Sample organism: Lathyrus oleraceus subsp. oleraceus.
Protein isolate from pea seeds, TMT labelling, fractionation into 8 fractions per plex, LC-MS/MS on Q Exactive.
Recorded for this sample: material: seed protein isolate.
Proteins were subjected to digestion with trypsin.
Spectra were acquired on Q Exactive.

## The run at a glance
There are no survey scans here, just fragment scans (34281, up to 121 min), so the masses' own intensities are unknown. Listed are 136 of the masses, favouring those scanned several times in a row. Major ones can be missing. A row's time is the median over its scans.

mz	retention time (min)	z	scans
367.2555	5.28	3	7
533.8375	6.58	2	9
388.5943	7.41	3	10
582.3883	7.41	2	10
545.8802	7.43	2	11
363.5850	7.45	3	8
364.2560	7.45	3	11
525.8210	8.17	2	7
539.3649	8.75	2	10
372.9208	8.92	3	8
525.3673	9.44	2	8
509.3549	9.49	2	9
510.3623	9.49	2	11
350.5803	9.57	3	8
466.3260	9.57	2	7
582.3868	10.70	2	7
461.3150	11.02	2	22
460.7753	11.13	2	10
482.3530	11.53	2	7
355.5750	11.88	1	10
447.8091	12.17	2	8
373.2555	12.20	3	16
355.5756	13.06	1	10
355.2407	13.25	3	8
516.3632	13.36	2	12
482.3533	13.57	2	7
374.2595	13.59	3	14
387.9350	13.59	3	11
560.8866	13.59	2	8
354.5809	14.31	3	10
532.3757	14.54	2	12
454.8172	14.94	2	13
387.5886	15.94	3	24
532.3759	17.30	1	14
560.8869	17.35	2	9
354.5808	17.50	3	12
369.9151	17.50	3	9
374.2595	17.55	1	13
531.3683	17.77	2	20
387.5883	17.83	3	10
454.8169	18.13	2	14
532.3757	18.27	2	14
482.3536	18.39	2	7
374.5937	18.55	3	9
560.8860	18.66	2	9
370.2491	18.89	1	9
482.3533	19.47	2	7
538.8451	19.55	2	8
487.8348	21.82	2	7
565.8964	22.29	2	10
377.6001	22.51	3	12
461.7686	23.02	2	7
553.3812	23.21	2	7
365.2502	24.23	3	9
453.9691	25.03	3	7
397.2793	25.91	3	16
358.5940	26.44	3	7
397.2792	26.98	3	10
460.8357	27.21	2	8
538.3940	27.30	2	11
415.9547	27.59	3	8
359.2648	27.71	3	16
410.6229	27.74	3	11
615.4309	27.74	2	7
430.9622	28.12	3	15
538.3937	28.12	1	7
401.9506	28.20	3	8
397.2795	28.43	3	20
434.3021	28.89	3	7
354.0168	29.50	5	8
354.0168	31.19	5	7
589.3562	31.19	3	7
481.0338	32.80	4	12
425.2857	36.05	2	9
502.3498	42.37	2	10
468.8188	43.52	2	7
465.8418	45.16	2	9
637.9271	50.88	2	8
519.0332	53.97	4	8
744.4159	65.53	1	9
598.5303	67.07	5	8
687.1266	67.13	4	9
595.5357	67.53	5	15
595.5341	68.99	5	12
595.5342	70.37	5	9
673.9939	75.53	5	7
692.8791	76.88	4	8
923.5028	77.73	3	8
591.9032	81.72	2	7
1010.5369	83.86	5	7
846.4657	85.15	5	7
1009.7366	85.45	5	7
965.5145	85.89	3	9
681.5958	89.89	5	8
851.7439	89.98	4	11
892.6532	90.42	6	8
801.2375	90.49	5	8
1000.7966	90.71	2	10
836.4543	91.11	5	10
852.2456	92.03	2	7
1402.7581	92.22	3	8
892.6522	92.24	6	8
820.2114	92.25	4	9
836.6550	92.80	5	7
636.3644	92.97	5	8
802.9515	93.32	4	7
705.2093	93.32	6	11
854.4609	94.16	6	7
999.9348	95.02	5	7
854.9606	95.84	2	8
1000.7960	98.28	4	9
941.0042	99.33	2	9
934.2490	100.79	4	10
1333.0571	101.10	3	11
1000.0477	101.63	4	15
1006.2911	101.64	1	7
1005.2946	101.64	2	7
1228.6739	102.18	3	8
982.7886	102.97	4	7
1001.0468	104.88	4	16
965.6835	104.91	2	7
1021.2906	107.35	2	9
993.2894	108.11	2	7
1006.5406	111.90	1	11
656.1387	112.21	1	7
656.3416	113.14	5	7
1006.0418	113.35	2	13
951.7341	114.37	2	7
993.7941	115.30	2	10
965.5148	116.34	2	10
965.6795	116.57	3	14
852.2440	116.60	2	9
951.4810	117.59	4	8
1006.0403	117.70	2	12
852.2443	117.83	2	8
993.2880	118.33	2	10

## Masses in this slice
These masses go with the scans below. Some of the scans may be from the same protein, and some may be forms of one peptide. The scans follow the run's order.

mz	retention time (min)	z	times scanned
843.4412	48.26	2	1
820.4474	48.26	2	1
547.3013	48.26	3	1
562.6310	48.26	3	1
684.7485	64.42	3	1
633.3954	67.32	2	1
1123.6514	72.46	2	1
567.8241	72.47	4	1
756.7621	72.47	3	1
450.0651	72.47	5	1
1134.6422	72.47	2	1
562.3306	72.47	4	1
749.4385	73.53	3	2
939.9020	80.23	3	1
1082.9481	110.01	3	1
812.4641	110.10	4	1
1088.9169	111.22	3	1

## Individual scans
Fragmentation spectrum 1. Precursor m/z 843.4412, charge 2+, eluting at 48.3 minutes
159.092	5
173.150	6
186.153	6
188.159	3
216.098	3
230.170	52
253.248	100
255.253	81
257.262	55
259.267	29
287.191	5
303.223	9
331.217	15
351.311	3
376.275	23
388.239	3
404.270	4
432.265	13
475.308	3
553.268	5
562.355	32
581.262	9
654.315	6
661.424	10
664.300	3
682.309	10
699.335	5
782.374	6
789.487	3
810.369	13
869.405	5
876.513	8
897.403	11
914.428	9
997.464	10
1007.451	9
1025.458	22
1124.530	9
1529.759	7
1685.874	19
Labelled peaks:
* 376.28 = y1 +K[+229.1629]
* 562.36 = y2 +W
* 661.42 = y3 +V
* 789.49 = y4 +Q
* 876.51 = y5 +S
* 331.22 = b1 +[+229.1629]-T
* 432.27 = b2 +T
* 581.26 = b3 +C[+45.9877]
* 682.31 = b4 +T
* 810.37 = b5 +Q
* 897.40 = b6 +S
* 1025.46 = b7 +Q
* 1124.53 = b8 +V
* 664.30 = b4-H2O
* 1007.45 = b7-H2O
* 303.22 = a1
* 404.27 = a2
* 553.27 = a3
* 654.32 = a4
* 782.37 = a5
* 869.41 = a6
* 997.46 = a7
* 1685.87 = p
* 159.09 = immonium W
* 230.17 = cleaved tag
Call: [+229.1629]-TTC[+45.9877]TQSQVWK[+229.1629] - very likely

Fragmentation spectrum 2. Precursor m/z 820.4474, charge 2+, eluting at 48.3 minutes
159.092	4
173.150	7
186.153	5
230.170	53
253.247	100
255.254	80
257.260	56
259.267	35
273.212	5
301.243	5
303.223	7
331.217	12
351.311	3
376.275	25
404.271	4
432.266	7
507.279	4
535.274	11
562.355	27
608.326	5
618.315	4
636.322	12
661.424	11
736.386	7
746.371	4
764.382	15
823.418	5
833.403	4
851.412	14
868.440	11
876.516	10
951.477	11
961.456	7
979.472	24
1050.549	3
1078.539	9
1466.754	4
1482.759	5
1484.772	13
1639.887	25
Relative to scan 1, this peptide measures about 45.99 Da lighter. Recurring here: that scan's b1, b2, y1, y2, y3 and y5. Shifted by that mass: scan 1's b3 to 535.27, b4 to 636.32, b5 to 764.38, b6 to 851.41, b7 to 979.47.
Labelled peaks:
* 376.28 = y1 +K[+229.1629]
* 562.36 = y2 +W
* 661.42 = y3 +V
* 876.52 = y5 +SQ
* 331.22 = b1 +[+229.1629]-T
* 432.27 = b2 +T
* 535.27 = b3 +C
* 636.32 = b4 +T
* 764.38 = b5 +Q
* 851.41 = b6 +S
* 979.47 = b7 +Q
* 1078.54 = b8 +V
* 618.32 = b4-H2O
* 746.37 = b5-H2O
* 833.40 = b6-H2O
* 961.46 = b7-H2O
* 303.22 = a1
* 404.27 = a2
* 507.28 = a3
* 608.33 = a4
* 736.39 = a5
* 823.42 = a6
* 951.48 = a7
* 1050.55 = a8
* 1639.89 = p
* 159.09 = immonium W
* 230.17 = cleaved tag
Call: [+229.1629]-TTCTQSQVWK[+229.1629] - very likely

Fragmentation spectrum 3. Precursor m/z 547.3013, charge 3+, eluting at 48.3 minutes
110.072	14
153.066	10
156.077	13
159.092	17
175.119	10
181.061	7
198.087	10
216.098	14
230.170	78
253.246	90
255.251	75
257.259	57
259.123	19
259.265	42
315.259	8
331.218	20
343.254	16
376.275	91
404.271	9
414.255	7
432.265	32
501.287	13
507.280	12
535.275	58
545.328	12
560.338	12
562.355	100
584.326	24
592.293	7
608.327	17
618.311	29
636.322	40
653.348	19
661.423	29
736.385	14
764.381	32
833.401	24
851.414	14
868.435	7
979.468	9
Same neutral mass as scan 2, at another charge and at about the same time. Recurring here: that scan's b3, b4, b5, b6, b7, y1, y2 and y3.
Labelled peaks:
* 376.28 = y1 +K[+229.1629]
* 562.36 = y2 +W
* 661.42 = y3 +V
* 331.22 = b1 +[+229.1629]-T
* 432.27 = b2 +T
* 535.28 = b3 +C
* 636.32 = b4 +T
* 764.38 = b5 +Q
* 851.41 = b6 +S
* 979.47 = b7 +Q
* 545.33 = y2-NH3
* 414.26 = b2-H2O
* 618.31 = b4-H2O
* 833.40 = b6-H2O
* 404.27 = a2
* 507.28 = a3
* 608.33 = a4
* 736.39 = a5
* 198.09 = internal QS-H2O
* 216.10 = internal QS
* 159.09 = immonium W
* 230.17 = cleaved tag
Call: [+229.1629]-TTCTQSQVWK[+229.1629] - very likely

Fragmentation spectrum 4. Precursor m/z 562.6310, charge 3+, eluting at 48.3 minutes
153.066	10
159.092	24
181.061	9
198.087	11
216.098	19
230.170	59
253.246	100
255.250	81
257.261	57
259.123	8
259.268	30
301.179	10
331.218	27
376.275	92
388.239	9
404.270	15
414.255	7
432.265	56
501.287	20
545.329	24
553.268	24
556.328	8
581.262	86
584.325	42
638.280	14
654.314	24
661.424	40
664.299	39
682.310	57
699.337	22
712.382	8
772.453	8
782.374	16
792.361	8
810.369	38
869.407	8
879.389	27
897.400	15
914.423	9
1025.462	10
The same neutral mass as scan 1, in a different charge state and at about the same time. Recurring here: that scan's b2, b3, b4, b5, b6, b7, y1 and y3.
Labelled peaks:
* 376.28 = y1 +K[+229.1629]
* 661.42 = y3 +VW
* 331.22 = b1 +[+229.1629]-T
* 432.27 = b2 +T
* 581.26 = b3 +C[+45.9877]
* 682.31 = b4 +T
* 810.37 = b5 +Q
* 897.40 = b6 +S
* 1025.46 = b7 +Q
* 545.33 = y2-NH3
* 772.45 = y4-NH3
* 414.26 = b2-H2O
* 664.30 = b4-H2O
* 792.36 = b5-H2O
* 879.39 = b6-H2O
* 404.27 = a2
* 553.27 = a3
* 654.31 = a4
* 782.37 = a5
* 869.41 = a6
* 198.09 = internal QS-H2O
* 216.10 = internal QS
* 159.09 = immonium W
* 230.17 = cleaved tag
Call: [+229.1629]-TTC[+45.9877]TQSQVWK[+229.1629] - very likely

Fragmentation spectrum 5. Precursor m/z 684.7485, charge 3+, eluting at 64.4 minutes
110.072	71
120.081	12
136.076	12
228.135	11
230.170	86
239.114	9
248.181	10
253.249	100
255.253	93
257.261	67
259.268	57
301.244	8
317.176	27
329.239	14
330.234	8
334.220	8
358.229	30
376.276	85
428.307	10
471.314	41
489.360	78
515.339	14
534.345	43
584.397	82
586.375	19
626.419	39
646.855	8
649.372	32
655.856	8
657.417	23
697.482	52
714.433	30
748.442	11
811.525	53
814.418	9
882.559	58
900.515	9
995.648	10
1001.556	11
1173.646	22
Labelled peaks:
* 376.28 = y1 +K[TMT6plex]
* 489.36 = y2 +L
* 626.42 = y3 +H
* 358.23 = b1 +[TMT6plex]-Q
* 471.31 = b2 +L
* 584.40 = b3 +L
* 697.48 = b4 +L
* 811.53 = b5 +N
* 882.56 = b6 +A
* 995.65 = b7 +L
* 330.23 = a1
* 228.14 = internal LN
* 239.11 = internal TH
* 110.07 = immonium H
* 230.17 = cleaved tag
Call: [TMT6plex]-QLLLNALESNTHLK[TMT6plex] - near certain

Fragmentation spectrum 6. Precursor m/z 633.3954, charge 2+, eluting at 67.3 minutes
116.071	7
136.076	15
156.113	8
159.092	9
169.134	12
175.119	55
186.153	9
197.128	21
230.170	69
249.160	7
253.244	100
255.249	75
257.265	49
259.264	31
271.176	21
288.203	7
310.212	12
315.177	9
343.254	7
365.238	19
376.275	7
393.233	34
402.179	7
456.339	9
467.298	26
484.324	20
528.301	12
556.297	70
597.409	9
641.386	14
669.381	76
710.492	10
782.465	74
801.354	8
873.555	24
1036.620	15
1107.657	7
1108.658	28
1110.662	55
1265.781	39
Labelled peaks:
* 175.12 = y1 +R
* 288.20 = y2 +I
* 484.32 = y4 +PV
* 597.41 = y5 +L
* 710.49 = y6 +I
* 873.56 = y7 +Y
* 393.23 = b1 +[TMT6plex]-Y
* 556.30 = b2 +Y
* 669.38 = b3 +I
* 782.47 = b4 +L
* 271.18 = y2-NH3
* 467.30 = y4-NH3
* 365.24 = a1
* 528.30 = a2
* 641.39 = a3
* 1265.78 = p
* 169.13 = internal PV-CO
* 197.13 = internal PV
* 310.21 = internal LPV
* 136.08 = immonium Y
* 230.17 = cleaved tag
Call: [TMT6plex]-YYILPVIR - near certain

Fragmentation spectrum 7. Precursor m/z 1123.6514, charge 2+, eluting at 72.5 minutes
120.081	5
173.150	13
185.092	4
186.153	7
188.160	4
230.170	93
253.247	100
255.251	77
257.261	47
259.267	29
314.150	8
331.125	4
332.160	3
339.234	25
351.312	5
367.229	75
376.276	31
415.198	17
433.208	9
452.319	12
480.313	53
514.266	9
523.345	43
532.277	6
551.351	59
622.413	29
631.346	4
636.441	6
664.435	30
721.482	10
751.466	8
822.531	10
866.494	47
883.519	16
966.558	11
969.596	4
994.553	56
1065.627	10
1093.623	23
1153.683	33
Labelled peaks:
* 376.28 = y1 +K[TMT6plex]
* 523.35 = y2 +F
* 622.41 = y3 +V
* 721.48 = y4 +V
* 822.53 = y5 +T
* 969.60 = y6 +F
* 1153.68 = y8 +PS
* 367.23 = b1 +[TMT6plex]-H
* 480.31 = b2 +L
* 551.35 = b3 +A
* 664.44 = b4 +L
* 751.47 = b5 +S
* 866.49 = b6 +D
* 994.55 = b7 +Q
* 1093.62 = b8 +V
* 339.23 = a1
* 452.32 = a2
* 636.44 = a4
* 966.56 = a7
* 1065.63 = a8
* 185.09 = internal PS
* 314.15 = internal PSF-H2O
* 331.13 = internal SDQ
* 332.16 = internal PSF
* 433.21 = internal PSFT
* 532.28 = internal PSFTV
* 631.35 = internal PSFTVV
* 120.08 = immonium F
* 230.17 = cleaved tag
Call: [TMT6plex]-HLALSDQVPSFTVVFK[TMT6plex] - near certain

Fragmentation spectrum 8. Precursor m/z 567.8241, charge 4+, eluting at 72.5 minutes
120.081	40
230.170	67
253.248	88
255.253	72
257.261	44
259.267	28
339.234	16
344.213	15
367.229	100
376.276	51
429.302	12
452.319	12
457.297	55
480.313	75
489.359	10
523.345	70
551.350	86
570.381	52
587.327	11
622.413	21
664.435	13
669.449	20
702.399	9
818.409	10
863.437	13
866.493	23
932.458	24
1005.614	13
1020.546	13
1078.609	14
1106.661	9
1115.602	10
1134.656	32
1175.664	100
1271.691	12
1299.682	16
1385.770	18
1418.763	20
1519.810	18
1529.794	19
Labelled peaks: -
Call: unassigned

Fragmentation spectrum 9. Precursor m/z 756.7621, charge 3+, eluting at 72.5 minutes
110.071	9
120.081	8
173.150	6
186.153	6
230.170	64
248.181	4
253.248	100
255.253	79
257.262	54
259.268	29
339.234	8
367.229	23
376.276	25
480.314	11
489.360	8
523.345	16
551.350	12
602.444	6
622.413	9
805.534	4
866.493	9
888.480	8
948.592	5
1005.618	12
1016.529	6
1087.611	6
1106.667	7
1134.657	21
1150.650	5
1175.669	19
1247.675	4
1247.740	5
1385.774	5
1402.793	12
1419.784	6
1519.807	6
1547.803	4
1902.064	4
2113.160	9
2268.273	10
Compared with scan 7, the neutral mass is about 21.98 Da heavier. Recurring here: scan 7's b1, b2, b3, y1, y2 and y3. Moved by the same mass: that scan's b6 to 888.48, b7 to 1016.53.
Labelled peaks:
* 376.28 = y1 +K[TMT6plex]
* 523.35 = y2 +F
* 622.41 = y3 +V
* 1902.06 = y15
* 367.23 = b1 +[TMT6plex]-H
* 480.31 = b2 +L
* 551.35 = b3 +A
* 888.48 = b6 +LSD[Cation:Na]
* 1016.53 = b7 +Q
* 1547.80 = b12
* 339.23 = a1
* 1519.81 = a12
* 2268.27 = p
* 110.07 = immonium H
* 120.08 = immonium F
* 230.17 = cleaved tag
Call: [TMT6plex]-HLALSDQVPSFTVVFK[TMT6plex] plus a sodium ion in place of a proton (+21.982 Da), site not determined - very likely

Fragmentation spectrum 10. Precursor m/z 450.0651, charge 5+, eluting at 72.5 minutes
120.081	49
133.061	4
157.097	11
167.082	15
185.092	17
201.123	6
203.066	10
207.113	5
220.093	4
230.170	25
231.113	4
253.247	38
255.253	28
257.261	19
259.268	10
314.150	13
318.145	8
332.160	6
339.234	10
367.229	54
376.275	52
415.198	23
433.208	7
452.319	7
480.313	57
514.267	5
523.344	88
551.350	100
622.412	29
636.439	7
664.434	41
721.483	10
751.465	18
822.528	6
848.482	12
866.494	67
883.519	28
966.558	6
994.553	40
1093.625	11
Same neutral mass as scan 7, at another charge and at about the same time. The peaks in common include scan 7's b6, b7, b8, y1, y2, y3, y4 and y5.
Labelled peaks:
* 376.28 = y1 +K[TMT6plex]
* 523.34 = y2 +F
* 622.41 = y3 +V
* 721.48 = y4 +V
* 822.53 = y5 +T
* 848.48 = y13²⁺
* 367.23 = b1 +[TMT6plex]-H
* 480.31 = b2 +L
* 551.35 = b3 +A
* 664.43 = b4 +L
* 751.47 = b5 +S
* 866.49 = b6 +D
* 994.55 = b7 +Q
* 1093.63 = b8 +V
* 339.23 = a1
* 452.32 = a2
* 636.44 = a4
* 966.56 = a7
* 157.10 = internal PS-CO
* 167.08 = internal PS-H2O
* 185.09 = internal PS
* 201.12 = internal LS
* 203.07 = internal SD
* 314.15 = internal PSF-H2O
* 332.16 = internal PSF
* 433.21 = internal PSFT
* 120.08 = immonium F
* 230.17 = cleaved tag
Call: [TMT6plex]-HLALSDQVPSFTVVFK[TMT6plex] - near certain

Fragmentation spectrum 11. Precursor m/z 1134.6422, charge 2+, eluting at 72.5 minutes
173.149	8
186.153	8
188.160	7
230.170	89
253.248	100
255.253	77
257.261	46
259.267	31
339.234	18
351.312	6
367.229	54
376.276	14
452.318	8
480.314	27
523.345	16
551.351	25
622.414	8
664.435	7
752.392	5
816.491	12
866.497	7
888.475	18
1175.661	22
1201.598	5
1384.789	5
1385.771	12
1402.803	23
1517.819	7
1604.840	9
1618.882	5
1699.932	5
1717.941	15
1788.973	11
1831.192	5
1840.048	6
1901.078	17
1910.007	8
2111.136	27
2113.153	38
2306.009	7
Same neutral mass and time as scan 9, whose b2, b3, b6, y2 and y3 are here too. So it is probably the same peptide, although on its own this scan gives no match.
Labelled peaks: -
Call: unassigned

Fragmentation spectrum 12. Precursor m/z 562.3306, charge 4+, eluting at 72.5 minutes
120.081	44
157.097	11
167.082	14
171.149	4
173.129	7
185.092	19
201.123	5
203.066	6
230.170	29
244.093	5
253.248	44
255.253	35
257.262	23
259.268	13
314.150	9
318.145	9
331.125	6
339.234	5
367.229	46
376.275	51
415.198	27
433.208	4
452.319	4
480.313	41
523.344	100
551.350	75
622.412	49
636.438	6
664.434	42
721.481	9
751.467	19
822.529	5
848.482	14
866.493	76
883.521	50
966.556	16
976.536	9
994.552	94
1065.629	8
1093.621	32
Same neutral mass as scan 10, at another charge and at about the same time. The peaks in common include that scan's b7, b8, y1, y2, y3, y4, y5 and y13²⁺.
Labelled peaks:
* 376.28 = y1 +K[TMT6plex]
* 523.34 = y2 +F
* 622.41 = y3 +V
* 721.48 = y4 +V
* 822.53 = y5 +T
* 848.48 = y13²⁺
* 367.23 = b1 +[TMT6plex]-H
* 480.31 = b2 +L
* 551.35 = b3 +A
* 664.43 = b4 +L
* 751.47 = b5 +S
* 866.49 = b6 +D
* 994.55 = b7 +Q
* 1093.62 = b8 +V
* 976.54 = b7-H2O
* 339.23 = a1
* 452.32 = a2
* 636.44 = a4
* 966.56 = a7
* 1065.63 = a8
* 157.10 = internal PS-CO
* 167.08 = internal PS-H2O
* 173.13 = internal LS-CO
* 185.09 = internal PS
* 201.12 = internal LS
* 203.07 = internal SD
* 244.09 = internal DQ
* 331.13 = internal SDQ
* 433.21 = internal PSFT
* 120.08 = immonium F
* 230.17 = cleaved tag
Call: [TMT6plex]-HLALSDQVPSFTVVFK[TMT6plex] - near certain

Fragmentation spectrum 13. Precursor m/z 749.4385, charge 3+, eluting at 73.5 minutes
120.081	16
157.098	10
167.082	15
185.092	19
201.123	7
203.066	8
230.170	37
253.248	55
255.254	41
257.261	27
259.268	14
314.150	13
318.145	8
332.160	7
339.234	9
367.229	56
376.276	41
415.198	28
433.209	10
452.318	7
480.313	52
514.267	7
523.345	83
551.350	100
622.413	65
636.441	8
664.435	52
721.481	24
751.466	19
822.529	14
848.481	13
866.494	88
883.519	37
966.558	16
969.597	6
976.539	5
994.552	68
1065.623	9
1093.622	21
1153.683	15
Same neutral mass as scan 12, at another charge. The peaks in common include scan 12's b7, b8, y1, y2, y3, y4, y5 and y13²⁺.
Labelled peaks:
* 376.28 = y1 +K[TMT6plex]
* 523.35 = y2 +F
* 622.41 = y3 +V
* 721.48 = y4 +V
* 822.53 = y5 +T
* 969.60 = y6 +F
* 1153.68 = y8 +PS
* 848.48 = y13²⁺
* 367.23 = b1 +[TMT6plex]-H
* 480.31 = b2 +L
* 551.35 = b3 +A
* 664.44 = b4 +L
* 751.47 = b5 +S
* 866.49 = b6 +D
* 994.55 = b7 +Q
* 1093.62 = b8 +V
* 976.54 = b7-H2O
* 339.23 = a1
* 452.32 = a2
* 636.44 = a4
* 966.56 = a7
* 1065.62 = a8
* 157.10 = internal PS-CO
* 167.08 = internal PS-H2O
* 185.09 = internal PS
* 201.12 = internal LS
* 203.07 = internal SD
* 314.15 = internal PSF-H2O
* 332.16 = internal PSF
* 433.21 = internal PSFT
* 120.08 = immonium F
* 230.17 = cleaved tag
Call: [TMT6plex]-HLALSDQVPSFTVVFK[TMT6plex] - near certain

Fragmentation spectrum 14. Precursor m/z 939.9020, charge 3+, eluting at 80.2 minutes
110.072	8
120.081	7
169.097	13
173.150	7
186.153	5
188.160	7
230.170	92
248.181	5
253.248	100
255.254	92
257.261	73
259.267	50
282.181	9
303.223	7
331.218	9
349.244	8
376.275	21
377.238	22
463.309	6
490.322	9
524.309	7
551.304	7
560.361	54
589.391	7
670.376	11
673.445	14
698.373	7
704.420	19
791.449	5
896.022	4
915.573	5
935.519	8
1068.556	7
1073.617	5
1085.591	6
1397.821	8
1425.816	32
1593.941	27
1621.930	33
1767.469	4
Labelled peaks:
* 376.28 = y1 +K[TMT6plex]
* 463.31 = y2 +S
* 560.36 = y3 +P
* 673.45 = y4 +I
* 915.57 = y6 +LE
* 377.24 = b1 +[TMT6plex]-F
* 490.32 = b2 +L
* 589.39 = b3 +V
* 704.42 = b4 +D
* 791.45 = b5 +S
* 1068.56 = b7 +YN
* 1425.82 = b8 +K[TMT6plex]
* 1621.93 = b10 +PV
* 349.24 = a1
* 1397.82 = a8
* 1593.94 = a10
* 282.18 = internal PAI
* 524.31 = internal PAILE
* 120.08 = immonium F
* 230.17 = cleaved tag
Call: [TMT6plex]-FLVDSYNK[TMT6plex]PVPAILEIPSK[TMT6plex] - near certain

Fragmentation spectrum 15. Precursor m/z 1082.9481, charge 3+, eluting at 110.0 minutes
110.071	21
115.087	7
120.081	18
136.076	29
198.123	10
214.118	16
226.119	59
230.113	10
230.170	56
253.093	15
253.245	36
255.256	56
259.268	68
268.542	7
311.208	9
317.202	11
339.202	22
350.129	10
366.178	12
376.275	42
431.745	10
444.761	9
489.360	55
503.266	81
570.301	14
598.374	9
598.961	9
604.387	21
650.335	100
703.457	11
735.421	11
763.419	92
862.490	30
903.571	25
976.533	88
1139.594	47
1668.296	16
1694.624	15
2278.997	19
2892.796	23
Labelled peaks:
* 376.28 = y1 +K[TMT6plex]
* 489.36 = y2 +L
* 604.39 = y3 +D
* 703.46 = y4 +V
* 903.57 = y6 +SI
* 317.20 = b1 +[TMT6plex]-S
* 503.27 = b3 +AD
* 650.34 = b4 +F
* 763.42 = b5 +I
* 862.49 = b6 +V
* 976.53 = b7 +N
* 1139.59 = b8 +Y
* 735.42 = a5
* 198.12 = internal PQ-CO
* 214.12 = internal VN
* 226.12 = internal PQ
* 253.09 = internal HD
* 339.20 = internal LPQ
* 366.18 = internal HDL
* 110.07 = immonium H
* 120.08 = immonium F
* 136.08 = immonium Y
* 230.17 = cleaved tag
Call: [TMT6plex]-SADFIVNYLPQIFQHDLLSIVDLK[TMT6plex] - near certain

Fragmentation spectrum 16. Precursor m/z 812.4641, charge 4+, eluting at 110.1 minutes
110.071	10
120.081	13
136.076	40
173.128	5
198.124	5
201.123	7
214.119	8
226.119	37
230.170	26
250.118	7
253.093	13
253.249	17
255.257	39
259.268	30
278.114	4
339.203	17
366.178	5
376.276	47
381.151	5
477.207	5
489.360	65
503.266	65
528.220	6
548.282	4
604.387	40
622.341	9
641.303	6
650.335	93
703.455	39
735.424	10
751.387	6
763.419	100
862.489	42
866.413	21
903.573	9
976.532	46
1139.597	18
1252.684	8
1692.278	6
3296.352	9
The same neutral mass as scan 15, at another charge and at about the same time. The peaks in common include scan 15's b6, b7, b8, y1, y2, y3, y4 and y6.
Labelled peaks:
* 376.28 = y1 +K[TMT6plex]
* 489.36 = y2 +L
* 604.39 = y3 +D
* 703.46 = y4 +V
* 903.57 = y6 +SI
* 503.27 = b3 +[TMT6plex]-SAD
* 650.34 = b4 +F
* 763.42 = b5 +I
* 862.49 = b6 +V
* 976.53 = b7 +N
* 1139.60 = b8 +Y
* 1252.68 = b9 +L
* 622.34 = a4
* 735.42 = a5
* 173.13 = internal LS-CO
* 198.12 = internal PQ-CO
* 201.12 = internal LS
* 214.12 = internal VN
* 226.12 = internal PQ
* 250.12 = internal NY-CO
* 253.09 = internal HD
* 278.11 = internal NY
* 339.20 = internal LPQ
* 366.18 = internal HDL
* 381.15 = internal QHD
* 528.22 = internal FQHD
* 751.39 = internal PQIFQH
* 110.07 = immonium H
* 120.08 = immonium F
* 136.08 = immonium Y
* 230.17 = cleaved tag
Call: [TMT6plex]-SADFIVNYLPQIFQHDLLSIVDLK[TMT6plex] - near certain

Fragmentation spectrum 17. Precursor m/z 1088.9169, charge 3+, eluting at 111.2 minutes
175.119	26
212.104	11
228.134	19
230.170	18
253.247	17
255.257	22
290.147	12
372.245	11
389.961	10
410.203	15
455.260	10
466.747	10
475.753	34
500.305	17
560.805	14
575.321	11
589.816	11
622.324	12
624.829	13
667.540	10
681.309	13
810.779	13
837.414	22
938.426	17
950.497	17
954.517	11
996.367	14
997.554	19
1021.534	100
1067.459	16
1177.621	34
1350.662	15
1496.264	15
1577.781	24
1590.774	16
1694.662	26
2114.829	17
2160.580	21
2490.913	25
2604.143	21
Labelled peaks:
* 175.12 = y1 +R
* 290.15 = y2 +D
* 938.43 = y8
* 1067.46 = y9 +E
* 1350.66 = y12 +ALV
* 1577.78 = y15 +GGI
* 622.32 = b4
* 837.41 = b7 +GTG
* 950.50 = b8 +L
* 1021.53 = b9 +A
* 1177.62 = b11 +VG
* 228.13 = internal AVG
* 230.17 = cleaved tag
Call: [TMT6plex]-FGGMGTGLAVGAVAGVLGGIALVEGAEYVEDR - very likely

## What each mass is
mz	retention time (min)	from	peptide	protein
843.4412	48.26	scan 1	[+229.1629]-TTC[+45.9877]TQSQVWK[+229.1629]	Uncharacterized protein (A0A9D5BK51)
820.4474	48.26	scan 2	[+229.1629]-TTCTQSQVWK[+229.1629]	Uncharacterized protein (A0A9D5BK51)
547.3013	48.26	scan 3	[+229.1629]-TTCTQSQVWK[+229.1629]	Uncharacterized protein (A0A9D5BK51)
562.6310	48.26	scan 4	[+229.1629]-TTC[+45.9877]TQSQVWK[+229.1629]	Uncharacterized protein (A0A9D5BK51)
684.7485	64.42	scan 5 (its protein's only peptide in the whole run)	[TMT6plex]-QLLLNALESNTHLK[TMT6plex]	pyridoxal 5'-phosphate synthase (A0A9D4XNY1) (rests on one peptide)
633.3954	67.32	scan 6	[TMT6plex]-YYILPVIR	Uncharacterized protein (A0A9D5BK51)
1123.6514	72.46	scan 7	[TMT6plex]-HLALSDQVPSFTVVFK[TMT6plex]	Uncharacterized protein (A0A9D5BK51)
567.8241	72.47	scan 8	unknown	-
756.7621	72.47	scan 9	[TMT6plex]-HLALSDQVPSFTVVFK[TMT6plex] + a sodium ion in place of a proton (+21.982 Da) (site open)	Uncharacterized protein (A0A9D5BK51)
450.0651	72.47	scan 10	[TMT6plex]-HLALSDQVPSFTVVFK[TMT6plex]	Uncharacterized protein (A0A9D5BK51)
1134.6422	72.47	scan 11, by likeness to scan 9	[TMT6plex]-HLALSDQVPSFTVVFK[TMT6plex] with a sodium ion in place of a proton (+21.982 Da); the site is not settled	Uncharacterized protein (A0A9D5BK51)
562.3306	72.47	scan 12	[TMT6plex]-HLALSDQVPSFTVVFK[TMT6plex]	Uncharacterized protein (A0A9D5BK51)
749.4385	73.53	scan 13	[TMT6plex]-HLALSDQVPSFTVVFK[TMT6plex]	Uncharacterized protein (A0A9D5BK51)
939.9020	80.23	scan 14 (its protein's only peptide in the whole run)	[TMT6plex]-FLVDSYNK[TMT6plex]PVPAILEIPSK[TMT6plex]	V-type proton ATPase subunit F (A0A9D4VMC4) (rests on one peptide)
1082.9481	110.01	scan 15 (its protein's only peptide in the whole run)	[TMT6plex]-SADFIVNYLPQIFQHDLLSIVDLK[TMT6plex]	Gamma-interferon-inducible lysosomal thiol reductase (A0A9D4WSX6) (rests on one peptide)
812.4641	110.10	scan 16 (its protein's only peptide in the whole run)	[TMT6plex]-SADFIVNYLPQIFQHDLLSIVDLK[TMT6plex]	Gamma-interferon-inducible lysosomal thiol reductase (A0A9D4WSX6) (rests on one peptide)
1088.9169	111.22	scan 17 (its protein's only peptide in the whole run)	[TMT6plex]-FGGMGTGLAVGAVAGVLGGIALVEGAEYVEDR	C2 domain-containing protein (A0A9D5BID6) (rests on one peptide)

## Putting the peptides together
- Scans 1, 2, 3, 4, 6, 7, 9, 10, 12 and 13: 3 peptides of Uncharacterized protein (KIW84_013360, A0A9D5BK51). These scans cover residues 40-47, 112-121 and 188-203 of its 205 residues.